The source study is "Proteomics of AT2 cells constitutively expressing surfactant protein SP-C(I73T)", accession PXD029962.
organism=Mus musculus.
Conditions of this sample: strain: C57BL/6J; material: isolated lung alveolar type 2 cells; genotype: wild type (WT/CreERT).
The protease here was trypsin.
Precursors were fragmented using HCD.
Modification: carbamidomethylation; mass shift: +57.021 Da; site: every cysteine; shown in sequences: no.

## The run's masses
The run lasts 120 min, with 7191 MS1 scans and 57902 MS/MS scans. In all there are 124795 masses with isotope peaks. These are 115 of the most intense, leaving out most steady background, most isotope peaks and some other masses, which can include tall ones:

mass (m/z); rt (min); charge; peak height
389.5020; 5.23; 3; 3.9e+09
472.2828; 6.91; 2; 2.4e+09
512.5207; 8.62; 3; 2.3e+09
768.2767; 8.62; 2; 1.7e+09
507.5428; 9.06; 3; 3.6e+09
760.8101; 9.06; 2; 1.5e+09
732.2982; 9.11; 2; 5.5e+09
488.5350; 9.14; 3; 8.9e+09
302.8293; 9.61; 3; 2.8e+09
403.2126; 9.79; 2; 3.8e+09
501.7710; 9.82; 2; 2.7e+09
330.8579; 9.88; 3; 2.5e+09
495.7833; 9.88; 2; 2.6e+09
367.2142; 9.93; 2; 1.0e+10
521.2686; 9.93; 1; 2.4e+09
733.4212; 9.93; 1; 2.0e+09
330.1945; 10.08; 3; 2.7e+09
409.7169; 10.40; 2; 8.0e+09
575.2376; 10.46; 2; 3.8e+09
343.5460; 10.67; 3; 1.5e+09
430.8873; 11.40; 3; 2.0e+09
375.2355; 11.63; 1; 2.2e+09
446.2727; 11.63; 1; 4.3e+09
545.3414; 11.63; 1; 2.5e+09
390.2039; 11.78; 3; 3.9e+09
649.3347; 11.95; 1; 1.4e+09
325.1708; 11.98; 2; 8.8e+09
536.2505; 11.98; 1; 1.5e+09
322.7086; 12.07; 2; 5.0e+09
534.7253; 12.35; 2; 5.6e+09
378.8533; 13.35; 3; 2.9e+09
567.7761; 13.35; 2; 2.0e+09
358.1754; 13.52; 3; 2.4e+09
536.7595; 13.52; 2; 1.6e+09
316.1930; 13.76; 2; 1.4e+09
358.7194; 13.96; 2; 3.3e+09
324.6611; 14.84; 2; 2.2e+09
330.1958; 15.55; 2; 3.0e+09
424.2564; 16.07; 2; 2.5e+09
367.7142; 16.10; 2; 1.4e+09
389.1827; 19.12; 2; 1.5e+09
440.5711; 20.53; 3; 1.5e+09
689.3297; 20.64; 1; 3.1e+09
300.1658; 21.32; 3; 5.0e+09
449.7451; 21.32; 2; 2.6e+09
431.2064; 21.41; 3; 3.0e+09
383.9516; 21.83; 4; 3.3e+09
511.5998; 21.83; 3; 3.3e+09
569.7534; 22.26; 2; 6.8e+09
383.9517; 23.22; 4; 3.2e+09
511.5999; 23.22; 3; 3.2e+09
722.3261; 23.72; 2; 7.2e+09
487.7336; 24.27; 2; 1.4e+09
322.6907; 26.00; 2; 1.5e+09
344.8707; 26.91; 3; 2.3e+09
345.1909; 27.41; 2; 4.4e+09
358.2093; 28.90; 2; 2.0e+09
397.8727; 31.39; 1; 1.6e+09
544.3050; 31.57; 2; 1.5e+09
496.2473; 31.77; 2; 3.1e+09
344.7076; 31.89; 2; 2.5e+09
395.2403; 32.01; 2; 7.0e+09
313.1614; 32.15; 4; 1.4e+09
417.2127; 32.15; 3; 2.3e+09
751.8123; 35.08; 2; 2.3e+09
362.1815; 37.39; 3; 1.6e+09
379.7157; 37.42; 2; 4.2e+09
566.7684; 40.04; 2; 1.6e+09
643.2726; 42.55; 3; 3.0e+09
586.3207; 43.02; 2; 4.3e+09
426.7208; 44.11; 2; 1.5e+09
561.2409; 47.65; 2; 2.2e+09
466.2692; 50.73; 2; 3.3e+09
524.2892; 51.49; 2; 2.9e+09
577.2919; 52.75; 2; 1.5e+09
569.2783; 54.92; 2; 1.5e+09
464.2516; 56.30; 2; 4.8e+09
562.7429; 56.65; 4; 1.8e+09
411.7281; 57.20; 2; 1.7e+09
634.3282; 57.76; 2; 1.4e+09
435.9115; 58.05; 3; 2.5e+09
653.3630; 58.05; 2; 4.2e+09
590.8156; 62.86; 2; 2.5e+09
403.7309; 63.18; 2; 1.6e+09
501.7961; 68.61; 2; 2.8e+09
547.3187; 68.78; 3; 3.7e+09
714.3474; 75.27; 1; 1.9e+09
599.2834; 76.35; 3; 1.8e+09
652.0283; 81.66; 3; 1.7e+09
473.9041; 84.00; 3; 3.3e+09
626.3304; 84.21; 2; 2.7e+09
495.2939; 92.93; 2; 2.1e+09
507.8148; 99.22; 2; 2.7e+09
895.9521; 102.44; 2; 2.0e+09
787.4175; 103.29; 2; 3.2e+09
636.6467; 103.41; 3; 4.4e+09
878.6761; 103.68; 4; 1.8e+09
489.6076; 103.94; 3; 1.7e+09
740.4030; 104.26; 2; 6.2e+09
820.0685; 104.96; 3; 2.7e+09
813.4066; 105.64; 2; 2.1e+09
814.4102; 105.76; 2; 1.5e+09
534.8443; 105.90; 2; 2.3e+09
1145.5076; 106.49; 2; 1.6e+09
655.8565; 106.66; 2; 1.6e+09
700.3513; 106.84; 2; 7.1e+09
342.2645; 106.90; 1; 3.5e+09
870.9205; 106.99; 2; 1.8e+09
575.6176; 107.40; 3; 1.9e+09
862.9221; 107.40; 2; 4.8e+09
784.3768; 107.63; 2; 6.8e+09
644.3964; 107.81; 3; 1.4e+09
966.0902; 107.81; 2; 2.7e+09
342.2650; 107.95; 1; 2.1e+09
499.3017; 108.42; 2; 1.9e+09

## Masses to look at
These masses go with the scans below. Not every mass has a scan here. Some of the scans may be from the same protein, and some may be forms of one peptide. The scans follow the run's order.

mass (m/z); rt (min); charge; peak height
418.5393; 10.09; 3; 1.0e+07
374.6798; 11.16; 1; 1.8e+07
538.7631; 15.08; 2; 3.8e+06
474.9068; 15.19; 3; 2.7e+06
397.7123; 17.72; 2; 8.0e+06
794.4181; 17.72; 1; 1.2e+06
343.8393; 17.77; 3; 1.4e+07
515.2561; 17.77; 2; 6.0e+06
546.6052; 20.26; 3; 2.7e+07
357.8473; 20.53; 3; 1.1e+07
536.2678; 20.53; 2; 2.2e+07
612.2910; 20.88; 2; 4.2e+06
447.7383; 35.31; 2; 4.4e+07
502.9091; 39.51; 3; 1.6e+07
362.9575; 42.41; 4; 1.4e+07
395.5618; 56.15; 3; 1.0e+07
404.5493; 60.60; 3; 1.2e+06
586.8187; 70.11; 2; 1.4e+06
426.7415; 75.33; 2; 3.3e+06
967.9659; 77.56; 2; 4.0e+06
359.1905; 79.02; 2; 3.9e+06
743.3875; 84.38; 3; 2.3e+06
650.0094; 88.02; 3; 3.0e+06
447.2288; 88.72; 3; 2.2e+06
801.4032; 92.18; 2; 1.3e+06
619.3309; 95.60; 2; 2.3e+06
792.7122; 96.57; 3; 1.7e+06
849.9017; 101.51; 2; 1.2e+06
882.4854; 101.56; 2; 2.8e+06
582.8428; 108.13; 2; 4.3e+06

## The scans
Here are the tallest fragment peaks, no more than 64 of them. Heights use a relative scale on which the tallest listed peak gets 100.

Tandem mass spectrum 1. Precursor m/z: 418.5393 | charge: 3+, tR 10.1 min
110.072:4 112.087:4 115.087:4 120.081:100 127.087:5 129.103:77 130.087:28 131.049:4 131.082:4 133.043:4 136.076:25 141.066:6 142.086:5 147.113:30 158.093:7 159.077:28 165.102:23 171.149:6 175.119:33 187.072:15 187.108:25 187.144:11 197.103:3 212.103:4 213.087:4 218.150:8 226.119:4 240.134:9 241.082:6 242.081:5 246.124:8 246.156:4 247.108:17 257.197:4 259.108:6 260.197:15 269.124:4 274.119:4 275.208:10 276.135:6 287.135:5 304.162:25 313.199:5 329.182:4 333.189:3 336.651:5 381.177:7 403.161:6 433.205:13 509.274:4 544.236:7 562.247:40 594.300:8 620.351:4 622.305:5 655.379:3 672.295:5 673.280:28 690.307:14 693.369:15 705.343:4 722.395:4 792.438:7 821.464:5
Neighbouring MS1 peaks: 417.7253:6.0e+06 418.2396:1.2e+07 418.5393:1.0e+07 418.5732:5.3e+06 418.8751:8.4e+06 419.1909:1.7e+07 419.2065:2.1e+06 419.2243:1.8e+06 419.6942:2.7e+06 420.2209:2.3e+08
Putative IDs: unassigned

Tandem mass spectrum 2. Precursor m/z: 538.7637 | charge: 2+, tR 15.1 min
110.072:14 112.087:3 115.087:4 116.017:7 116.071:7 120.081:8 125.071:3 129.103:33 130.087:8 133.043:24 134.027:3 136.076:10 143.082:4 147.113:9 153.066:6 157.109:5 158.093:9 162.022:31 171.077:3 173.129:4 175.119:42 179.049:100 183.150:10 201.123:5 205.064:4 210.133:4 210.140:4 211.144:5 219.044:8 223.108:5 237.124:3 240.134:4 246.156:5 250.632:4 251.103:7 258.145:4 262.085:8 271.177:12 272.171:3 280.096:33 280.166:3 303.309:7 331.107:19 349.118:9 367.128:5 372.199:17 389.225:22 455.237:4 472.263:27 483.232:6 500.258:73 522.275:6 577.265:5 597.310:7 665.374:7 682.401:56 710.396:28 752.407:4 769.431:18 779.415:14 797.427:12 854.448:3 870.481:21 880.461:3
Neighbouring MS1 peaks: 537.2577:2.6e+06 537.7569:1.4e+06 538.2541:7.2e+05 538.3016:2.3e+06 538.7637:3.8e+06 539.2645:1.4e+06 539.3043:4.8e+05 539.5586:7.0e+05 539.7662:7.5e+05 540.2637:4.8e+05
Putative IDs: {"RTNQPLSTC": "confident"}
From: Histidine--tRNA ligase, cytoplasmic (Hars1, Q61035)
Peak labels: 179.049 y1+, 280.096 y2+, 367.128 y3+, 577.265 y5+, 372.199 b3+, 500.258 b4+, 250.632 b4++, 597.310 b5+, 710.396 b6+, 797.427 b7+, 262.085 y2-H2O+, 349.118 y3-H2O+, 483.232 b4-NH3+, 779.415 b7-H2O+, 880.461 b8-H2O+, 472.263 a4+, 682.401 a6+, 769.431 a7+, 112.087 R-NH3 immonium, 133.043 C(cam) immonium

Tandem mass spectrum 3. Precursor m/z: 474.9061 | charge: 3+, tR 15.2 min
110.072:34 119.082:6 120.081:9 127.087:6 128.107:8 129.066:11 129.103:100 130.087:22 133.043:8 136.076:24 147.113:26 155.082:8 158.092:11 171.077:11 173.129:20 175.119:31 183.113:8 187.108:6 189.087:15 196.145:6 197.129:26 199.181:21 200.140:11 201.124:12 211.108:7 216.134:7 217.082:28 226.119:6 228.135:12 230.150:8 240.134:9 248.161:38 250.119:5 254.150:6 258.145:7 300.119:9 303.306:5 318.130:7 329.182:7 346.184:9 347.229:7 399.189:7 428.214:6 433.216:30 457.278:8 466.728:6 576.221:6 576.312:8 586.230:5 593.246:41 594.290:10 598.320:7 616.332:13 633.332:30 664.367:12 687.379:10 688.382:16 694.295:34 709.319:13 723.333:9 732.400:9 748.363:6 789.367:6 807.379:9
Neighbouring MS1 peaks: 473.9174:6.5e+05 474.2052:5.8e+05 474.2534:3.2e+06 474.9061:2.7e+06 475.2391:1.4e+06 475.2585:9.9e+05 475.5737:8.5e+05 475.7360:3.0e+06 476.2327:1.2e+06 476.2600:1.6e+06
Putative IDs: {"AKSETVLTCSNGR": "confident"}
From: Integrin alpha-3 (Itga3, Q62470)
Peak labels: 175.119 y1+, 346.184 y3+, 433.216 y4+, 593.246 y5+, 694.295 y6+, 807.379 y7+, 200.140 b2+, 616.332 b6+, 158.092 y1-NH3+, 576.221 y5-NH3+, 789.367 y7-H2O+, 183.113 b2-NH3+, 399.189 b4-NH3+, 598.320 b6-H2O+, 300.119 int SET-H2O, 318.130 int SET, 133.043 C(cam) immonium

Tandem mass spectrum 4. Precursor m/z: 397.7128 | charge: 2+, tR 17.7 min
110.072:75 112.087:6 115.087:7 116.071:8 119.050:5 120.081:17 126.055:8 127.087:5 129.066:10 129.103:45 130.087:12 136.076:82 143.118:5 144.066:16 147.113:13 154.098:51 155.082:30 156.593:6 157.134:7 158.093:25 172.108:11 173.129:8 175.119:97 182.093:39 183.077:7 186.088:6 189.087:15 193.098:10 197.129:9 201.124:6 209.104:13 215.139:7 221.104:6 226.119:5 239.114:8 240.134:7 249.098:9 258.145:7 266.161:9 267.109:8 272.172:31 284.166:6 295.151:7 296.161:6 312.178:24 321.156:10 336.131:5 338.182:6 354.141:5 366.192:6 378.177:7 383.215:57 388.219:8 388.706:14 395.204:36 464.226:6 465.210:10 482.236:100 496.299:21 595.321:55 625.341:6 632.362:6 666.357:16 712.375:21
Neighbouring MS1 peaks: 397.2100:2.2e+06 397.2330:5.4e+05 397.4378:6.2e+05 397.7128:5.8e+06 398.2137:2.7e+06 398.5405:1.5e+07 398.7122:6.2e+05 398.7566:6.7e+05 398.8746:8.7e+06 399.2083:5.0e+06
Putative IDs: {"QALSGYR": "confident"}
From: Isoform 2 of Programmed cell death protein 6 (Pdcd6, P12815-2) (or a close relative)
Peak labels: 175.119 y1+, 338.182 y2+, 395.204 y3+, 482.236 y4+, 595.321 y5+, 666.357 y6+, 158.093 y1-NH3+, 321.156 y2-NH3+, 378.177 y3-NH3+, 464.226 y4-H2O+, 465.210 y4-NH3+, 182.093 b2-H2O+, 183.077 b2-NH3+, 296.161 b3-NH3+, 172.108 a2+, 388.706 precursor-H2O++, 173.129 int LS-CO, 201.124 int LS, 240.134 int LSG-H2O, 258.145 int LSG, 112.087 R-NH3 immonium, 136.076 Y immonium
Probably mixed in: DTHKSEIAHR (3+, m/z 398.54): 312.178 y2+, 354.141 b3+, 383.215 y3+, 496.299 y4+, 625.341 y5+, 712.375 y6+

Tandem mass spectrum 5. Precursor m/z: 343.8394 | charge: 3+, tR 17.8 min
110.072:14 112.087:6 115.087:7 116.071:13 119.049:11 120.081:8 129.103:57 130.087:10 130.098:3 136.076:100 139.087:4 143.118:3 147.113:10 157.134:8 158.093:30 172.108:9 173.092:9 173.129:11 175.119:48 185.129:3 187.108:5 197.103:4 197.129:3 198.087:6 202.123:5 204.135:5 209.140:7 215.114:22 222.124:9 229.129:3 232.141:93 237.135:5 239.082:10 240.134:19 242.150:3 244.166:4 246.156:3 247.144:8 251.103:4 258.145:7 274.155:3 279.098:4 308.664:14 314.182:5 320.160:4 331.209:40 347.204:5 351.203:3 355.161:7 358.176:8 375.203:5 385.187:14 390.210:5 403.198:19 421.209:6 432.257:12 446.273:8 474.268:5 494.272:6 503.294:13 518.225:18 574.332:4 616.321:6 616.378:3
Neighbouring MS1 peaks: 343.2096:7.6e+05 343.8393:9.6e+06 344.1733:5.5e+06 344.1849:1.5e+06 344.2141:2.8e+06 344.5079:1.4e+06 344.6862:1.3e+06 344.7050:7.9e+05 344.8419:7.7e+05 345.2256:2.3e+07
Putative IDs: {"EKYDYVGR": "confident"}
From: Membrane-associated progesterone receptor component 2 (Pgrmc2, Q80UU9)
Peak labels: 175.119 y1+, 232.141 y2+, 331.209 y3+, 494.272 y4+, 258.145 b2+, 421.209 b3+, 158.093 y1-NH3+, 215.114 y2-NH3+, 314.182 y3-NH3+, 240.134 b2-H2O+, 403.198 b3-H2O+, 518.225 b4-H2O+, 251.103 int YD-CO, 279.098 int YD, 320.160 int YVG, 112.087 R-NH3 immonium, 136.076 Y immonium

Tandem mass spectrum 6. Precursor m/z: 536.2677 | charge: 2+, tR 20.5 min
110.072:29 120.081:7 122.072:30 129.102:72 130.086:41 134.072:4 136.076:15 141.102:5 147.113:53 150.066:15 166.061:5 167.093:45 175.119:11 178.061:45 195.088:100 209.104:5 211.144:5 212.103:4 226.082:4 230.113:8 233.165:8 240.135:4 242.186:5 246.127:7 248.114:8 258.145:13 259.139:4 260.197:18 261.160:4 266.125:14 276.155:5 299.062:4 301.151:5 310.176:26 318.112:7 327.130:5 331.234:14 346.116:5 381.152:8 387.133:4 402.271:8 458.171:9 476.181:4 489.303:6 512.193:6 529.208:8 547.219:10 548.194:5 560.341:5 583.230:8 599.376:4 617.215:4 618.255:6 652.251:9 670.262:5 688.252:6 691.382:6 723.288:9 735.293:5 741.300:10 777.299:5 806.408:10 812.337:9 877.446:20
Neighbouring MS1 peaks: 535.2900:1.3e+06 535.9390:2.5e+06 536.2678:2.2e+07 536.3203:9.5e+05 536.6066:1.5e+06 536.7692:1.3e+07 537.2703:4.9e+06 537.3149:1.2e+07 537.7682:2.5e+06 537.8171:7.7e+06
Putative IDs: {"GHADMASAALK": "confident"}
From: Glycerophosphodiester phosphodiesterase 1 (Gde1, Q9JL56)
Peak labels: 147.113 y1+, 260.197 y2+, 331.234 y3+, 402.271 y4+, 489.303 y5+, 560.341 y6+, 691.382 y7+, 806.408 y8+, 877.446 y9+, 195.088 b2+, 266.125 b3+, 381.152 b4+, 512.193 b5+, 583.230 b6+, 670.262 b7+, 741.300 b8+, 812.337 b9+, 129.102 y1-H2O+, 130.086 y1-NH3+, 242.186 y2-H2O+, 248.114 b3-H2O+, 652.251 b7-H2O+, 723.288 b8-H2O+, 167.093 a2+, 209.104 int HA, 212.103 int ASA-H2O, 230.113 int ASA, 301.151 int ASAA, 318.112 int ADM, 110.072 H immonium

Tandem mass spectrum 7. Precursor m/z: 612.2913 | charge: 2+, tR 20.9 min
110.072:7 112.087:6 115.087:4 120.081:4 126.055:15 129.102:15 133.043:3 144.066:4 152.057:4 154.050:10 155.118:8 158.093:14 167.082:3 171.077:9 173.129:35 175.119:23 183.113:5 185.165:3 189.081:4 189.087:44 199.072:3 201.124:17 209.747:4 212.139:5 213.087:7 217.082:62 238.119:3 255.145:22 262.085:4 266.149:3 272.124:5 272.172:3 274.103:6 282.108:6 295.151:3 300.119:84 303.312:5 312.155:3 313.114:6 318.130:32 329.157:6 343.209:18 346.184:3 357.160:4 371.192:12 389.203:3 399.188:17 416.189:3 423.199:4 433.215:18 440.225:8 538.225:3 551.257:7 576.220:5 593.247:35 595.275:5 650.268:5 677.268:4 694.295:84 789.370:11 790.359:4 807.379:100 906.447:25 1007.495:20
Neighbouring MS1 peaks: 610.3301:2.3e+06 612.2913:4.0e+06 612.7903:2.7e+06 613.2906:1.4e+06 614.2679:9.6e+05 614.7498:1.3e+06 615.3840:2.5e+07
Against scan 3, this peptide measures about 199.13 Da lighter. The peaks in common include that scan's y1+, y3+, y4+, y5+, y6+ and y7+.
Putative IDs: {"SETVLTCSNGR": "confident"}
From: Integrin alpha-3 (Itga3, Q62470)
Peak labels: 175.119 y1+, 346.184 y3+, 433.215 y4+, 593.247 y5+, 694.295 y6+, 807.379 y7+, 906.447 y8+, 1007.495 y9+, 217.082 b2+, 318.130 b3+, 158.093 y1-NH3+, 329.157 y3-NH3+, 416.189 y4-NH3+, 576.220 y5-NH3+, 677.268 y6-NH3+, 789.370 y7-H2O+, 790.359 y7-NH3+, 199.072 b2-H2O+, 300.119 b3-H2O+, 399.188 b4-H2O+, 189.087 a2+, 173.129 int TV-CO, 183.113 int TV-H2O, 201.124 int TV, 262.085 int TC, 112.087 R-NH3 immonium, 133.043 C(cam) immonium

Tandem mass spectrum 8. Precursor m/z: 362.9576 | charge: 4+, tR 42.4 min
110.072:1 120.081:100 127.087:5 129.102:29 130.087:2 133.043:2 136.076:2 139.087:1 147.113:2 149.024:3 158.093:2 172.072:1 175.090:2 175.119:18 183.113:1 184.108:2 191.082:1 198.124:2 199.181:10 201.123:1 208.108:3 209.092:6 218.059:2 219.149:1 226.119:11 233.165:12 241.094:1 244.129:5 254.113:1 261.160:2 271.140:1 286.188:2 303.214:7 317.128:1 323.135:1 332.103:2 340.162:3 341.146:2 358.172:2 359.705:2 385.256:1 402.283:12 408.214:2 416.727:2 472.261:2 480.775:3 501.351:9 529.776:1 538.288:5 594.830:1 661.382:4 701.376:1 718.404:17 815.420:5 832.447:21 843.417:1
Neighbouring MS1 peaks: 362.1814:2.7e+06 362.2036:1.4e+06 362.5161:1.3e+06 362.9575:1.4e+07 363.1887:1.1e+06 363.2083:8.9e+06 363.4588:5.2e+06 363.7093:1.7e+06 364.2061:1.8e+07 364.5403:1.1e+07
Putative IDs: {"FLIDKNGCVVKR": "confident"}
From: Phospholipid hydroperoxide glutathione peroxidase GPX4 (Gpx4, O70325)
Peak labels: 175.119 y1+, 303.214 y2+, 402.283 y3+, 501.351 y4+, 661.382 y5+, 718.404 y6+, 359.705 y6++, 832.447 y7+, 416.727 y7++, 480.775 y8++, 538.288 y9++, 594.830 y10++, 261.160 b2+, 158.093 y1-NH3+, 286.188 y2-NH3+, 385.256 y3-NH3+, 701.376 y6-NH3+, 815.420 y7-NH3+, 408.214 y7-NH3++, 472.261 y8-NH3++, 529.776 y9-NH3++, 233.165 a2+, 172.072 int NG, 218.059 int GC, 244.129 int DK, 317.128 int GCV, 332.103 int NGC, 358.172 int DKN, 120.081 F immonium, 133.043 C(cam) immonium

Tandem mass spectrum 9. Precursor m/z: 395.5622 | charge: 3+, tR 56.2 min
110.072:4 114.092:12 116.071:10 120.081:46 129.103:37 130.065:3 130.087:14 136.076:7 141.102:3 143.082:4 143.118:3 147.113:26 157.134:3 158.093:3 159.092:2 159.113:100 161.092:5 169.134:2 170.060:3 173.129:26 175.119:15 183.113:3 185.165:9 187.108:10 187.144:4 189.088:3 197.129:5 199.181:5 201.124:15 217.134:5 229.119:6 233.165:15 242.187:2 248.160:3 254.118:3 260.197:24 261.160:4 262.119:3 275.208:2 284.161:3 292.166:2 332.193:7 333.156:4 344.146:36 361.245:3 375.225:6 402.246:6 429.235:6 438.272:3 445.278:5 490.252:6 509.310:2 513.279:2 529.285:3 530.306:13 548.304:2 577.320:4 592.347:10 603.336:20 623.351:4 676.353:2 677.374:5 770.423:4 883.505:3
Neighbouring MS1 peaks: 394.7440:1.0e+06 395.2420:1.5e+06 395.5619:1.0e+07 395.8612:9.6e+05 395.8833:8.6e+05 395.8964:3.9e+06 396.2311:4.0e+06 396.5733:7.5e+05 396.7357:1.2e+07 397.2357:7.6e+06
Putative IDs: {"STILFNAYKK": "confident"}
From: Intraflagellar transport protein 52 homolog (Ift52, Q62559)
Peak labels: 147.113 y1+, 275.208 y2+, 438.272 y3+, 509.310 y4+, 623.351 y5+, 770.423 y6+, 883.505 y7+, 189.088 b2+, 129.103 y1-H2O+, 130.087 y1-NH3+, 284.161 b3-H2O+, 161.092 a2+, 333.156 int FNA, 120.081 F immonium, 136.076 Y immonium

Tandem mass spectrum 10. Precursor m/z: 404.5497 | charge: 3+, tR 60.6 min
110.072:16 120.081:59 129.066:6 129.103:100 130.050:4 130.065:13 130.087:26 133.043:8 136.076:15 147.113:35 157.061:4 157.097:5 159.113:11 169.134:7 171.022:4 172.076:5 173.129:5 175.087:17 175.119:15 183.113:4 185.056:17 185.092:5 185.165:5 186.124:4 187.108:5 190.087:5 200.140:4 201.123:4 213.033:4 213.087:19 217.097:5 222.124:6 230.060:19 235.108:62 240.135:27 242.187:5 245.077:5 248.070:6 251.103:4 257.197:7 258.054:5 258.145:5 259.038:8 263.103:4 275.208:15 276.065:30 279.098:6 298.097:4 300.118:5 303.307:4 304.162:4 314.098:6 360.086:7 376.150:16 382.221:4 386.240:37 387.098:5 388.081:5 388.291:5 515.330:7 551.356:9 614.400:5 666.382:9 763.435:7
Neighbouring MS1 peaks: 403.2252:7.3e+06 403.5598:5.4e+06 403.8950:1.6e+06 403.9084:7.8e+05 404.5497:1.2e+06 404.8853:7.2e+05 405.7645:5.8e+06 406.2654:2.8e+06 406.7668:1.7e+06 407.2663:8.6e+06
Putative IDs: {"DFVSPDYLKK": "confident"}
From: Glycerophosphodiester phosphodiesterase 1 (Gde1, Q9JL56)
Peak labels: 147.113 y1+, 275.208 y2+, 388.291 y3+, 551.356 y4+, 666.382 y5+, 763.435 y6+, 382.221 y6++, 263.103 b2+, 129.103 y1-H2O+, 130.087 y1-NH3+, 257.197 y2-H2O+, 235.108 a2+, 300.118 int SPD, 376.150 int PDY, 120.081 F immonium, 136.076 Y immonium

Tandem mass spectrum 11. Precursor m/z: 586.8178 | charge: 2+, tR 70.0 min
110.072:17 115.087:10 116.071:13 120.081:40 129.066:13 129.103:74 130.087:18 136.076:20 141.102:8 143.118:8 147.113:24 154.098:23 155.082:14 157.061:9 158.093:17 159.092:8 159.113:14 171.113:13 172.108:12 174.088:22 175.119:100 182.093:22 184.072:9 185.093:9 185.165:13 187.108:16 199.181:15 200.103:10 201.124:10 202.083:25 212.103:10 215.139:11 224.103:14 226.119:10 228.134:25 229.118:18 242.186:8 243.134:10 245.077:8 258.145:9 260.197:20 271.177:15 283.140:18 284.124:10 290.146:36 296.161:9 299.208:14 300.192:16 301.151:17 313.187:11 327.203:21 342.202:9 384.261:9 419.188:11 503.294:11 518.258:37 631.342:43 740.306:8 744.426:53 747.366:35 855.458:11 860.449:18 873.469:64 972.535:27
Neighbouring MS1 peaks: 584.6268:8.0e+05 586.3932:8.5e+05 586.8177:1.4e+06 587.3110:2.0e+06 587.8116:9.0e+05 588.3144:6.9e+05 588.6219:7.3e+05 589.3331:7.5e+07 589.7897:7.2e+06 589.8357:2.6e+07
Putative IDs: {"QALIDELNTR": "confident"}
From: A-kinase anchor protein 9 (Akap9, Q70FJ1)
Peak labels: 175.119 y1+, 503.294 y4+, 747.366 y6+, 860.449 y7+, 200.103 b2+, 313.187 b3+, 158.093 y1-NH3+, 182.093 b2-H2O+, 296.161 b3-NH3+, 172.108 a2+
Probably mixed in: NSVELLVEDR (2+, m/z 587.31): 202.083 b2+, 290.146 y2+, 301.151 b3+, 419.188 y3+, 518.258 y4+, 631.342 y5+, 744.426 y6+, 873.469 y7+, 972.535 y8+

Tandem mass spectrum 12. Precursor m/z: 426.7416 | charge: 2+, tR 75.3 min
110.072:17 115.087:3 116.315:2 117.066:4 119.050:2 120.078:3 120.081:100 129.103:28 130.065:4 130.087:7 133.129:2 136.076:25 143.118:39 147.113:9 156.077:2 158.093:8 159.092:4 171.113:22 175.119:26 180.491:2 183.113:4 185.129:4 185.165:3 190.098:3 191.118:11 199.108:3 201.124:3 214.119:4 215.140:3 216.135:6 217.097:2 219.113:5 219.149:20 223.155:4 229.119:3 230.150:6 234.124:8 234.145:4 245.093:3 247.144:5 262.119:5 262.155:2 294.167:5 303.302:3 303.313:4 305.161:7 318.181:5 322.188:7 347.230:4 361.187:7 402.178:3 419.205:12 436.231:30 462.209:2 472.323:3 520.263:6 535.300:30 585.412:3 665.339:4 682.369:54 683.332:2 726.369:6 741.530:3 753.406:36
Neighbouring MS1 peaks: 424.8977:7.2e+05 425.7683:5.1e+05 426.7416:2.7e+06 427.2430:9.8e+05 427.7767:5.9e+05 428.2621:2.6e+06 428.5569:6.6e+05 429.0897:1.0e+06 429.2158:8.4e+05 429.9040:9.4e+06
Putative IDs: {"VAFVNFR": "confident"}
From: RNA-binding protein 15 (Rbm15, Q0VBL3)
Peak labels: 175.119 y1+, 322.188 y2+, 436.231 y3+, 535.300 y4+, 682.369 y5+, 753.406 y6+, 171.113 b2+, 318.181 b3+, 158.093 y1-NH3+, 305.161 y2-NH3+, 419.205 y3-NH3+, 665.339 y5-NH3+, 143.118 a2+, 191.118 int AF-CO, 214.119 int VN, 219.113 int AF, 219.149 int FV-CO, 234.124 int NF-CO, 247.144 int FV, 262.119 int NF, 361.187 int FVN, 120.081 F immonium

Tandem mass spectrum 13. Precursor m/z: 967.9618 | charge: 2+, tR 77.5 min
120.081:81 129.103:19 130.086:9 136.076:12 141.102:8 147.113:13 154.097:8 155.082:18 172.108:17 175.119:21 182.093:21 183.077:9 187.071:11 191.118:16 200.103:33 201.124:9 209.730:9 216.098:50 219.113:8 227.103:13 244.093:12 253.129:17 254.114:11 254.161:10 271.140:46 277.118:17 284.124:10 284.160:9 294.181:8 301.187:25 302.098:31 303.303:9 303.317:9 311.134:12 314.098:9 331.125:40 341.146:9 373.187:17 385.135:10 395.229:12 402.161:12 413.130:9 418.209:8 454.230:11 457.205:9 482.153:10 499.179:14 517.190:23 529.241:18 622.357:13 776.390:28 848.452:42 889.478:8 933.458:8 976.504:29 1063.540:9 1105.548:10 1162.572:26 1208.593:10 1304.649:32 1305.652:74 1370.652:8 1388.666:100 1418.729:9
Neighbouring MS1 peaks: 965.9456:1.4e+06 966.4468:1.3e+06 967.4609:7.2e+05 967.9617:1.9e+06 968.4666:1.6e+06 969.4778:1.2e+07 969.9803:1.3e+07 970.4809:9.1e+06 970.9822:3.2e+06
Putative IDs: {"QAAFEPEGESLGTGLSADR": "confident"}
From: Engulfment and cell motility protein 3 (Elmo3, Q8BYZ7)
Peak labels: 175.119 y1+, 776.390 y8+, 889.478 y9+, 976.504 y10+, 1105.548 y11+, 1162.572 y12+, 1388.666 y14+, 200.103 b2+, 271.140 b3+, 418.209 b4+, 1370.652 y14-H2O+, 182.093 b2-H2O+, 183.077 b2-NH3+, 253.129 b3-H2O+, 254.114 b3-NH3+, 529.241 b5-H2O+, 172.108 a2+, 216.098 int GTG, 284.124 int PEG, 120.081 F immonium

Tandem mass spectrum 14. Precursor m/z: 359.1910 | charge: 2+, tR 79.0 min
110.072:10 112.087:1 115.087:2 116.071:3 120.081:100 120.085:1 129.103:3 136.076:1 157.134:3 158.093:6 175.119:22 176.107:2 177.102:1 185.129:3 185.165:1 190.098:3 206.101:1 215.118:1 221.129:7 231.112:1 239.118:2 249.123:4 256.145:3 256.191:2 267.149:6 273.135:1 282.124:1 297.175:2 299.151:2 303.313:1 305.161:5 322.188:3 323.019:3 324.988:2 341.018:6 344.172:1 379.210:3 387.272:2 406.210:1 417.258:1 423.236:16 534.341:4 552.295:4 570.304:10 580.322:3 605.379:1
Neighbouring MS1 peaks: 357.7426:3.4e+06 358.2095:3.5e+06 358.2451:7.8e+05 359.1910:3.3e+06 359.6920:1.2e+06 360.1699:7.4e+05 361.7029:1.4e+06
Putative IDs: no peptide assigned

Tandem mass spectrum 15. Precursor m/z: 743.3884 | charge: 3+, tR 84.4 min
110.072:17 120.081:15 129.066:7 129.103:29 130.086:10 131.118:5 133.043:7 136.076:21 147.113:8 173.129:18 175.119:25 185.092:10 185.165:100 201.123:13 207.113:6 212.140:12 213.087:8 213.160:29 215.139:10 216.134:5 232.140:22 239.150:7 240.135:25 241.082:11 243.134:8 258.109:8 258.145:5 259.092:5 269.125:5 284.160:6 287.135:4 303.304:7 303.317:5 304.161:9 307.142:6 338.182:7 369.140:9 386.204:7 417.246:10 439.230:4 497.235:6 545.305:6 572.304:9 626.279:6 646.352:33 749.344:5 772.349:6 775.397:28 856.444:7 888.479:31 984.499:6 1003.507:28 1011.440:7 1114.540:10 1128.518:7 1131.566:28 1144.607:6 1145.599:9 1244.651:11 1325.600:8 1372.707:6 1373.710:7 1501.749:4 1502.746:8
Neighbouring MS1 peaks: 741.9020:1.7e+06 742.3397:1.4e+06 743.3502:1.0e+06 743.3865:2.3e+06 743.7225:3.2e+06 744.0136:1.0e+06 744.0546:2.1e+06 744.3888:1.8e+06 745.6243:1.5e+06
Putative IDs: {"VIEEQKEQIQDLETQIER": "confident"}
From: A-kinase anchor protein 9 (Akap9, Q70FJ1)
Peak labels: 175.119 y1+, 304.161 y2+, 417.246 y3+, 545.305 y4+, 646.352 y5+, 775.397 y6+, 888.479 y7+, 1003.507 y8+, 1131.566 y9+, 1244.651 y10+, 1372.707 y11+, 1501.749 y12+, 213.160 b2+, 856.444 b7+, 984.499 b8+, 287.135 y2-NH3+, 1114.540 y9-NH3+, 185.165 a2+, 215.139 int IE-CO, 240.135 int KE-H2O, 241.082 int EE-H2O, 243.134 int IE, 258.109 int EQ, 258.145 int KE, 259.092 int EE, 386.204 int EQK, 1373.710 y11+ iso1

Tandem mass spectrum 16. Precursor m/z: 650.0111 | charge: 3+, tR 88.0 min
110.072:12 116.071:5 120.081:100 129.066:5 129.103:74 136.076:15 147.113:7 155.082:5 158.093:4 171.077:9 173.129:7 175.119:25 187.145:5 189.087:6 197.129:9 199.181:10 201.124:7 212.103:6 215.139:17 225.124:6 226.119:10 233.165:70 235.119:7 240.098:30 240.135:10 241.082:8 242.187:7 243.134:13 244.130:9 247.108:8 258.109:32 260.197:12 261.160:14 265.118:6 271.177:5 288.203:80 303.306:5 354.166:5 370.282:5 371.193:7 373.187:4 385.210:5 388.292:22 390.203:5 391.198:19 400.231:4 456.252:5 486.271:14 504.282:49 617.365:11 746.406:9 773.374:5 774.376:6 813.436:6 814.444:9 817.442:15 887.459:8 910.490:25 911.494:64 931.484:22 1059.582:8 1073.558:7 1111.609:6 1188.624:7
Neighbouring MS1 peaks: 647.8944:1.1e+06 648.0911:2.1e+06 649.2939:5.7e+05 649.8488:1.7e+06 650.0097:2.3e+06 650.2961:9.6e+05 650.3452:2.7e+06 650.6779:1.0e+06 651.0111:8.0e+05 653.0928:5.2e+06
Putative IDs: {"FIELEQEKNAELTDLR": "confident"}
From: A-kinase anchor protein 9 (Akap9, Q70FJ1)
Peak labels: 175.119 y1+, 288.203 y2+, 504.282 y4+, 617.365 y5+, 746.406 y6+, 817.442 y7+, 931.484 y8+, 1059.582 y9+, 1188.624 y10+, 261.160 b2+, 390.203 b3+, 887.459 b15++, 158.093 y1-NH3+, 271.177 y2-NH3+, 486.271 y4-H2O+, 244.130 y4-NH3++, 233.165 a2+, 187.145 int LT-CO, 197.129 int LT-H2O, 215.139 int LT, 225.124 int IE-H2O, 240.098 int EQ-H2O, 243.134 int IE, 258.109 int EQ, 371.193 int LEQ, 120.081 F immonium

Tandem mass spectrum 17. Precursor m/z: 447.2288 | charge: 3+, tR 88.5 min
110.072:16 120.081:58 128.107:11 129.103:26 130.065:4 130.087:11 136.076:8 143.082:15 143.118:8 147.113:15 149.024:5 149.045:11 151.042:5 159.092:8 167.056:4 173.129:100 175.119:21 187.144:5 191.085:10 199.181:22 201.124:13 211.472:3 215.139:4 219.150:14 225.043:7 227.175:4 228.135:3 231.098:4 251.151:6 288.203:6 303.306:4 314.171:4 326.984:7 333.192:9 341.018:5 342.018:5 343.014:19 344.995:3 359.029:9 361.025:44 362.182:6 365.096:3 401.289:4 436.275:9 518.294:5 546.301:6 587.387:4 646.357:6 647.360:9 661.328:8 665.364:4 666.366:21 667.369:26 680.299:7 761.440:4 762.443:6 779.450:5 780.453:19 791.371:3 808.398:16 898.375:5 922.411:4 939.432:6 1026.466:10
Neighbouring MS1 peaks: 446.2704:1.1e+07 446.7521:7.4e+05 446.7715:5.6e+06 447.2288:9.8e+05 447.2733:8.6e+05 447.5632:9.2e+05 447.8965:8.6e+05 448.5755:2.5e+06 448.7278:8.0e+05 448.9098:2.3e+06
Putative IDs: {"SIISMFDRENK": "confident"}
From: Isoform 2 of Programmed cell death protein 6 (Pdcd6, P12815-2) (or a close relative)
Peak labels: 147.113 y1+, 546.301 y4+, 661.328 y5+, 808.398 y6+, 939.432 y7+, 1026.466 y8+, 201.124 b2+, 129.103 y1-H2O+, 130.087 y1-NH3+, 791.371 y6-NH3+, 922.411 y7-NH3+, 173.129 a2+, 120.081 F immonium

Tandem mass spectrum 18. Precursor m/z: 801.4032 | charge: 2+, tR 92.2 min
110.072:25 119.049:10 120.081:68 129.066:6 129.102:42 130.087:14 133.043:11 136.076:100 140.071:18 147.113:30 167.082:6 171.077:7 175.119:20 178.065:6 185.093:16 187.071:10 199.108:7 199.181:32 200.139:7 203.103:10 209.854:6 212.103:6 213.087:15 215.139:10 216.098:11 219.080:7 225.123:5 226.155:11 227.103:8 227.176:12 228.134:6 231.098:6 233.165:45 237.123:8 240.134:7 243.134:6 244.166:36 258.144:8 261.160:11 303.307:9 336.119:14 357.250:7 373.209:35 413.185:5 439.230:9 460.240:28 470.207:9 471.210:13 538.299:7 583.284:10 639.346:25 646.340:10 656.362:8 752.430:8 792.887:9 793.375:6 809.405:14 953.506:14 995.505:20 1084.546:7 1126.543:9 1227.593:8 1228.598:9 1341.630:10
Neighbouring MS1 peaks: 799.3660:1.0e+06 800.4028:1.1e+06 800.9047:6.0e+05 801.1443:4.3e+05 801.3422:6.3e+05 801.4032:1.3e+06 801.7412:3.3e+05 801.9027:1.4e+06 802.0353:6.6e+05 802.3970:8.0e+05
Putative IDs: {"FLNTMSVYSVSPEK": "confident"}
From: Lysophosphatidic acid phosphatase type 6 (Acp6, Q8BP40)
Peak labels: 147.113 y1+, 373.209 y3+, 460.240 y4+, 646.340 y6+, 809.405 y7+, 995.505 y9+, 1126.543 y10+, 1227.593 y11+, 1341.630 y12+, 261.160 b2+, 129.102 y1-H2O+, 130.087 y1-NH3+, 258.144 y2-H2O+, 233.165 a2+, 792.887 precursor-NH3++, 167.082 int SP-H2O, 185.093 int SP, 199.108 int PE-CO, 200.139 int LN-CO, 216.098 int NT, 219.080 int MS, 227.103 int PE, 228.134 int LN, 120.081 F immonium, 136.076 Y immonium, 1228.598 y11+ iso1
Probably mixed in: LIEAEDNMNCQMSNITVTYR (3+, m/z 801.36): 175.119 y1+, 227.176 b2+, 439.230 y3+, 538.299 y4+, 639.346 y5+, 752.430 y6+, 953.506 y8+, 1084.546 y9+

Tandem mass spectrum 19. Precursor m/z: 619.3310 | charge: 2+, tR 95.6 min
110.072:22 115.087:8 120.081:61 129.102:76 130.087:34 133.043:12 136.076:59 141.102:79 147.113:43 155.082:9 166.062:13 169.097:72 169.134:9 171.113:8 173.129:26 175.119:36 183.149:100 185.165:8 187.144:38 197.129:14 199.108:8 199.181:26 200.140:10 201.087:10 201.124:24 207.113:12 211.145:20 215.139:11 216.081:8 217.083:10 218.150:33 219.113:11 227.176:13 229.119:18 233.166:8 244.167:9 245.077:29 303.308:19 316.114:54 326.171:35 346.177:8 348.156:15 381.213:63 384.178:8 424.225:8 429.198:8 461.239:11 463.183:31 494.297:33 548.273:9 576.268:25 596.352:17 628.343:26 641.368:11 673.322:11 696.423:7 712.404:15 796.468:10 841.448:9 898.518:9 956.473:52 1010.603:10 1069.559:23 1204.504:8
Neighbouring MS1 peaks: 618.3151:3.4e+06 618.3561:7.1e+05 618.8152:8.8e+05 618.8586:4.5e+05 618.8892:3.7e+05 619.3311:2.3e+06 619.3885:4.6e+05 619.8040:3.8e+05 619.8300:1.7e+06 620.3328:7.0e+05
Putative IDs: {"APIDEAFLYAK": "confident"}
From: Xaa-Pro aminopeptidase 3 (Xpnpep3, B7ZMP1)
Peak labels: 147.113 y1+, 218.150 y2+, 381.213 y3+, 494.297 y4+, 641.368 y5+, 712.404 y6+, 841.448 y7+, 956.473 y8+, 1069.559 y9+, 169.097 b2+, 129.102 y1-H2O+, 130.087 y1-NH3+, 200.140 y2-H2O+, 201.124 y2-NH3+, 141.102 a2+, 183.149 int PI-CO, 201.087 int EA, 211.145 int PI, 217.083 int DE-CO, 219.113 int AF, 229.119 int ID, 245.077 int DE, 316.114 int DEA, 326.171 int PID, 348.156 int EAF, 424.225 int FLY, 429.198 int IDEA, 461.239 int EAFL, 463.183 int DEAF, 673.322 int PIDEAF, 120.081 F immonium, 136.076 Y immonium

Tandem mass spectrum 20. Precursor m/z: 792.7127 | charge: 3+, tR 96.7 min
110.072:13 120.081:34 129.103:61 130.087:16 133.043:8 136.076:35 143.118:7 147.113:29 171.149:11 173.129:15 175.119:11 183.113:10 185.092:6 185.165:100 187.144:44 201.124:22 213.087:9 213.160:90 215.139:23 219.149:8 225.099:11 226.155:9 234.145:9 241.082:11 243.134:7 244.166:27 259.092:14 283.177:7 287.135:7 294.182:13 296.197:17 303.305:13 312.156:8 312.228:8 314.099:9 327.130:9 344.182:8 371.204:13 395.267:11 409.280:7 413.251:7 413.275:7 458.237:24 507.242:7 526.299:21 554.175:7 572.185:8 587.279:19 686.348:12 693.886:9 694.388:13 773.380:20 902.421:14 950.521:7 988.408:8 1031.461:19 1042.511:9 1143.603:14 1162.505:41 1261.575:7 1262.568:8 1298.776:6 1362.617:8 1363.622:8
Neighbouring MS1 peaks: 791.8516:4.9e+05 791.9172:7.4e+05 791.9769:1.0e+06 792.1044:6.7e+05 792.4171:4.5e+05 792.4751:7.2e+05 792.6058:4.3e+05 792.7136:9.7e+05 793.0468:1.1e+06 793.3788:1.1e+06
Putative IDs: {"VLVTIEEDDTVMEESVESHSK": "confident"}
From: N-acetylneuraminate-9-phosphate synthase (Nans, Q99J77)
Peak labels: 147.113 y1+, 234.145 y2+, 371.204 y3+, 458.237 y4+, 587.279 y5+, 686.348 y6+, 773.380 y7+, 902.421 y8+, 1031.461 y9+, 1162.505 y10+, 1261.575 y11+, 1362.617 y12+, 213.160 b2+, 312.228 b3+, 413.275 b4+, 129.103 y1-H2O+, 130.087 y1-NH3+, 395.267 b4-H2O+, 185.165 a2+, 173.129 int VT-CO, 183.113 int VT-H2O, 187.144 int TI-CO, 201.124 int VT, 215.139 int TI, 225.099 int SH, 241.082 int EE-H2O, 243.134 int IE, 259.092 int EE, 344.182 int TIE, 110.072 H immonium, 1262.568 y11+ iso1, 1363.622 y12+ iso1

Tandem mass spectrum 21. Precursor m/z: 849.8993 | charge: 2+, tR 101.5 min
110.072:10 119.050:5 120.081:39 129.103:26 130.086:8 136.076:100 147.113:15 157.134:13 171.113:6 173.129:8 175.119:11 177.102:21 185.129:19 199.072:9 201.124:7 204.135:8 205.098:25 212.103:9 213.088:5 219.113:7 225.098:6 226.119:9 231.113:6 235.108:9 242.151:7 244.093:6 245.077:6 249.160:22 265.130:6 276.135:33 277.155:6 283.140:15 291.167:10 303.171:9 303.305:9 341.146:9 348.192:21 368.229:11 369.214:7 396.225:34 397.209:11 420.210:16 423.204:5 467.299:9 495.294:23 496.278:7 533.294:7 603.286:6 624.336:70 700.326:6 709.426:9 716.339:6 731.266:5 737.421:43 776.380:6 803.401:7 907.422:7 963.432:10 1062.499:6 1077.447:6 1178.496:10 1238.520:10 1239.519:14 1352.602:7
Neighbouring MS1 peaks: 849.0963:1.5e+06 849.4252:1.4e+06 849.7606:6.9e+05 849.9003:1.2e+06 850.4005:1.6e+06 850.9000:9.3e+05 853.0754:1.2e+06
Putative IDs: {"LAYLSDEMNEIESGK": "confident"}
From: Exosome complex exonuclease RRP44 (Dis3, Q9CSH3)
Peak labels: 147.113 y1+, 204.135 y2+, 291.167 y3+, 420.210 y4+, 533.294 y5+, 776.380 y7+, 907.422 y8+, 1238.520 y11+, 185.129 b2+, 348.192 b3+, 129.103 y1-H2O+, 130.086 y1-NH3+, 157.134 a2+, 136.076 Y immonium, 1239.519 y11+ iso1

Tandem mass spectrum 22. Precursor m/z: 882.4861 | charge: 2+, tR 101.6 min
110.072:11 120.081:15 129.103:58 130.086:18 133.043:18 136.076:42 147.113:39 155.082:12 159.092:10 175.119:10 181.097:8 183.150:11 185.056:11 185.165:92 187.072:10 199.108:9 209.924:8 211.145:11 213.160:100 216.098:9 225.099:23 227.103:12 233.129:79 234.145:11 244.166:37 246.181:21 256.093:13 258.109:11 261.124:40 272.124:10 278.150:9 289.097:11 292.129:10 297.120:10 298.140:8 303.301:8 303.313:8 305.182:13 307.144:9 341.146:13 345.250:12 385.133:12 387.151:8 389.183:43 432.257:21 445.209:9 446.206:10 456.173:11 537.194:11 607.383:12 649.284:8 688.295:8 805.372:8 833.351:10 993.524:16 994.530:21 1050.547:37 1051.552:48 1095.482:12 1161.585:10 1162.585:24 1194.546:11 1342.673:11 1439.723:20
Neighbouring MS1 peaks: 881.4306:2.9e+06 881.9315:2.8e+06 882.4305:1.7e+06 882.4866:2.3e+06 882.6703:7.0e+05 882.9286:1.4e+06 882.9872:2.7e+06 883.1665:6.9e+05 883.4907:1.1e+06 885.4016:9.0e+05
Putative IDs: {"VLIPYQGPSSDYVVVK": "probable"}
From: Sortilin-related receptor (Sorl1, O88307)
Peak labels: 147.113 y1+, 246.181 y2+, 345.250 y3+, 607.383 y5+, 993.524 y9+, 1050.547 y10+, 213.160 b2+, 129.103 y1-H2O+, 130.086 y1-NH3+, 1161.585 y11-NH3+, 185.165 a2+, 272.124 int PSS, 387.151 int PSSD, 389.183 int PYQ, 446.206 int PYQG, 649.284 int PSSDYV, 136.076 Y immonium, 1051.552 y10+ iso1

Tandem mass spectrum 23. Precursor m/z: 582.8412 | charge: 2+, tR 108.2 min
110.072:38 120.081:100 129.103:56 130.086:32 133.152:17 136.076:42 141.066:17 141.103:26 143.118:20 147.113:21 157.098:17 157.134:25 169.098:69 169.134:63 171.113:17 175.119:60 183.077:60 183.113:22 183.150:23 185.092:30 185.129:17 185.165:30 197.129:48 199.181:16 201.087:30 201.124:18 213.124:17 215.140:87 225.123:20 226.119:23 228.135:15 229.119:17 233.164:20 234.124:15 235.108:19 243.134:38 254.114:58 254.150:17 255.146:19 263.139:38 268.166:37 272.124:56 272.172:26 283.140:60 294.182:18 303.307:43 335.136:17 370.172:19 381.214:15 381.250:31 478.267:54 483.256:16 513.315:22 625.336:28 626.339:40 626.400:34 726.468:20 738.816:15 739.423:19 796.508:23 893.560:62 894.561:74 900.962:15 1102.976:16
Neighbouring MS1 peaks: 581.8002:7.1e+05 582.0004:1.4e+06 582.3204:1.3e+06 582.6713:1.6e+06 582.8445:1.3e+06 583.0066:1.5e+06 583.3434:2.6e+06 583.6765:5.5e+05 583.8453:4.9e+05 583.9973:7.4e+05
Putative IDs: {"ELALLFPSFK": "confident"}
From: Thioredoxin domain-containing protein 6 (Nme9, A0A1L1SUL6)
Peak labels: 147.113 y1+, 294.182 y2+, 381.214 y3+, 478.267 y4+, 625.336 y5+, 243.134 b2+, 129.103 y1-H2O+, 130.086 y1-NH3+, 225.123 b2-H2O+, 215.140 a2+, 120.081 F immonium

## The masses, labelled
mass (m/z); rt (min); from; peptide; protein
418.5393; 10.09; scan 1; unlabelled; -
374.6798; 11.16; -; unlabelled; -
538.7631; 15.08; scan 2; RTNQPLSTC; Hars1
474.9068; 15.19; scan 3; AKSETVLTCSNGR; Itga3
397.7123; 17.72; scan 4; QALSGYR; Pdcd6 (or a close relative)
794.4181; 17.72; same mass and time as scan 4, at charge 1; QALSGYR; Pdcd6 (or a close relative)
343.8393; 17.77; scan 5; EKYDYVGR; Pgrmc2
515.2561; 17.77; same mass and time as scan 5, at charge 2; EKYDYVGR; Pgrmc2
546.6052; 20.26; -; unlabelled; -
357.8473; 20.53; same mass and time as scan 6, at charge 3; GHADMASAALK; Gde1
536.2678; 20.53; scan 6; GHADMASAALK; Gde1
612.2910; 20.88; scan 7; SETVLTCSNGR; Itga3
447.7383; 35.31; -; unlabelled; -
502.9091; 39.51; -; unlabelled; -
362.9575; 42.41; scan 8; FLIDKNGCVVKR; Gpx4
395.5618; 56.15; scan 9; STILFNAYKK; Ift52
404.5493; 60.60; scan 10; DFVSPDYLKK; Gde1
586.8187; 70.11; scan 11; QALIDELNTR; Akap9
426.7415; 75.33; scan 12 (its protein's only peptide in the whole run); VAFVNFR; Rbm15 (rests on one peptide)
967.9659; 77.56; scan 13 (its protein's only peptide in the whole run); QAAFEPEGESLGTGLSADR; Elmo3 (rests on one peptide)
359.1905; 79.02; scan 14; unlabelled; -
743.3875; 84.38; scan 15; VIEEQKEQIQDLETQIER; Akap9
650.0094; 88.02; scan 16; FIELEQEKNAELTDLR; Akap9
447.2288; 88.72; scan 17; SIISMFDRENK; Pdcd6 (or a close relative)
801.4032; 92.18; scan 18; FLNTMSVYSVSPEK; Acp6
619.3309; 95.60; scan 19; APIDEAFLYAK; Xpnpep3
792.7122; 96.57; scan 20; VLVTIEEDDTVMEESVESHSK; Nans
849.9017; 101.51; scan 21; LAYLSDEMNEIESGK; Dis3
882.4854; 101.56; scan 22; VLIPYQGPSSDYVVVK; Sorl1
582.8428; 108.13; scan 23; ELALLFPSFK; Nme9

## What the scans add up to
- Scans 3 and 7: 2 peptides of Integrin alpha-3 (Itga3, Q62470). These scans cover residues 898-910 of its 1053 residues.
- Scans 4 and 17: 2 peptides of Isoform 2 of Programmed cell death protein 6 (Pdcd6, P12815-2). These scans cover residues 67-77 and 117-123 of its 189 residues. Each could also come from a close relative.
- Scans 6 and 10: 2 peptides of Glycerophosphodiester phosphodiesterase 1 (Gde1, Q9JL56). These scans cover residues 177-187 and 279-288 of its 331 residues.
- Scans 11, 15 and 16: 3 peptides of A-kinase anchor protein 9 (Akap9, Q70FJ1). These scans cover residues 307-316, 1997-2012 and 2276-2293 of its 3797 residues.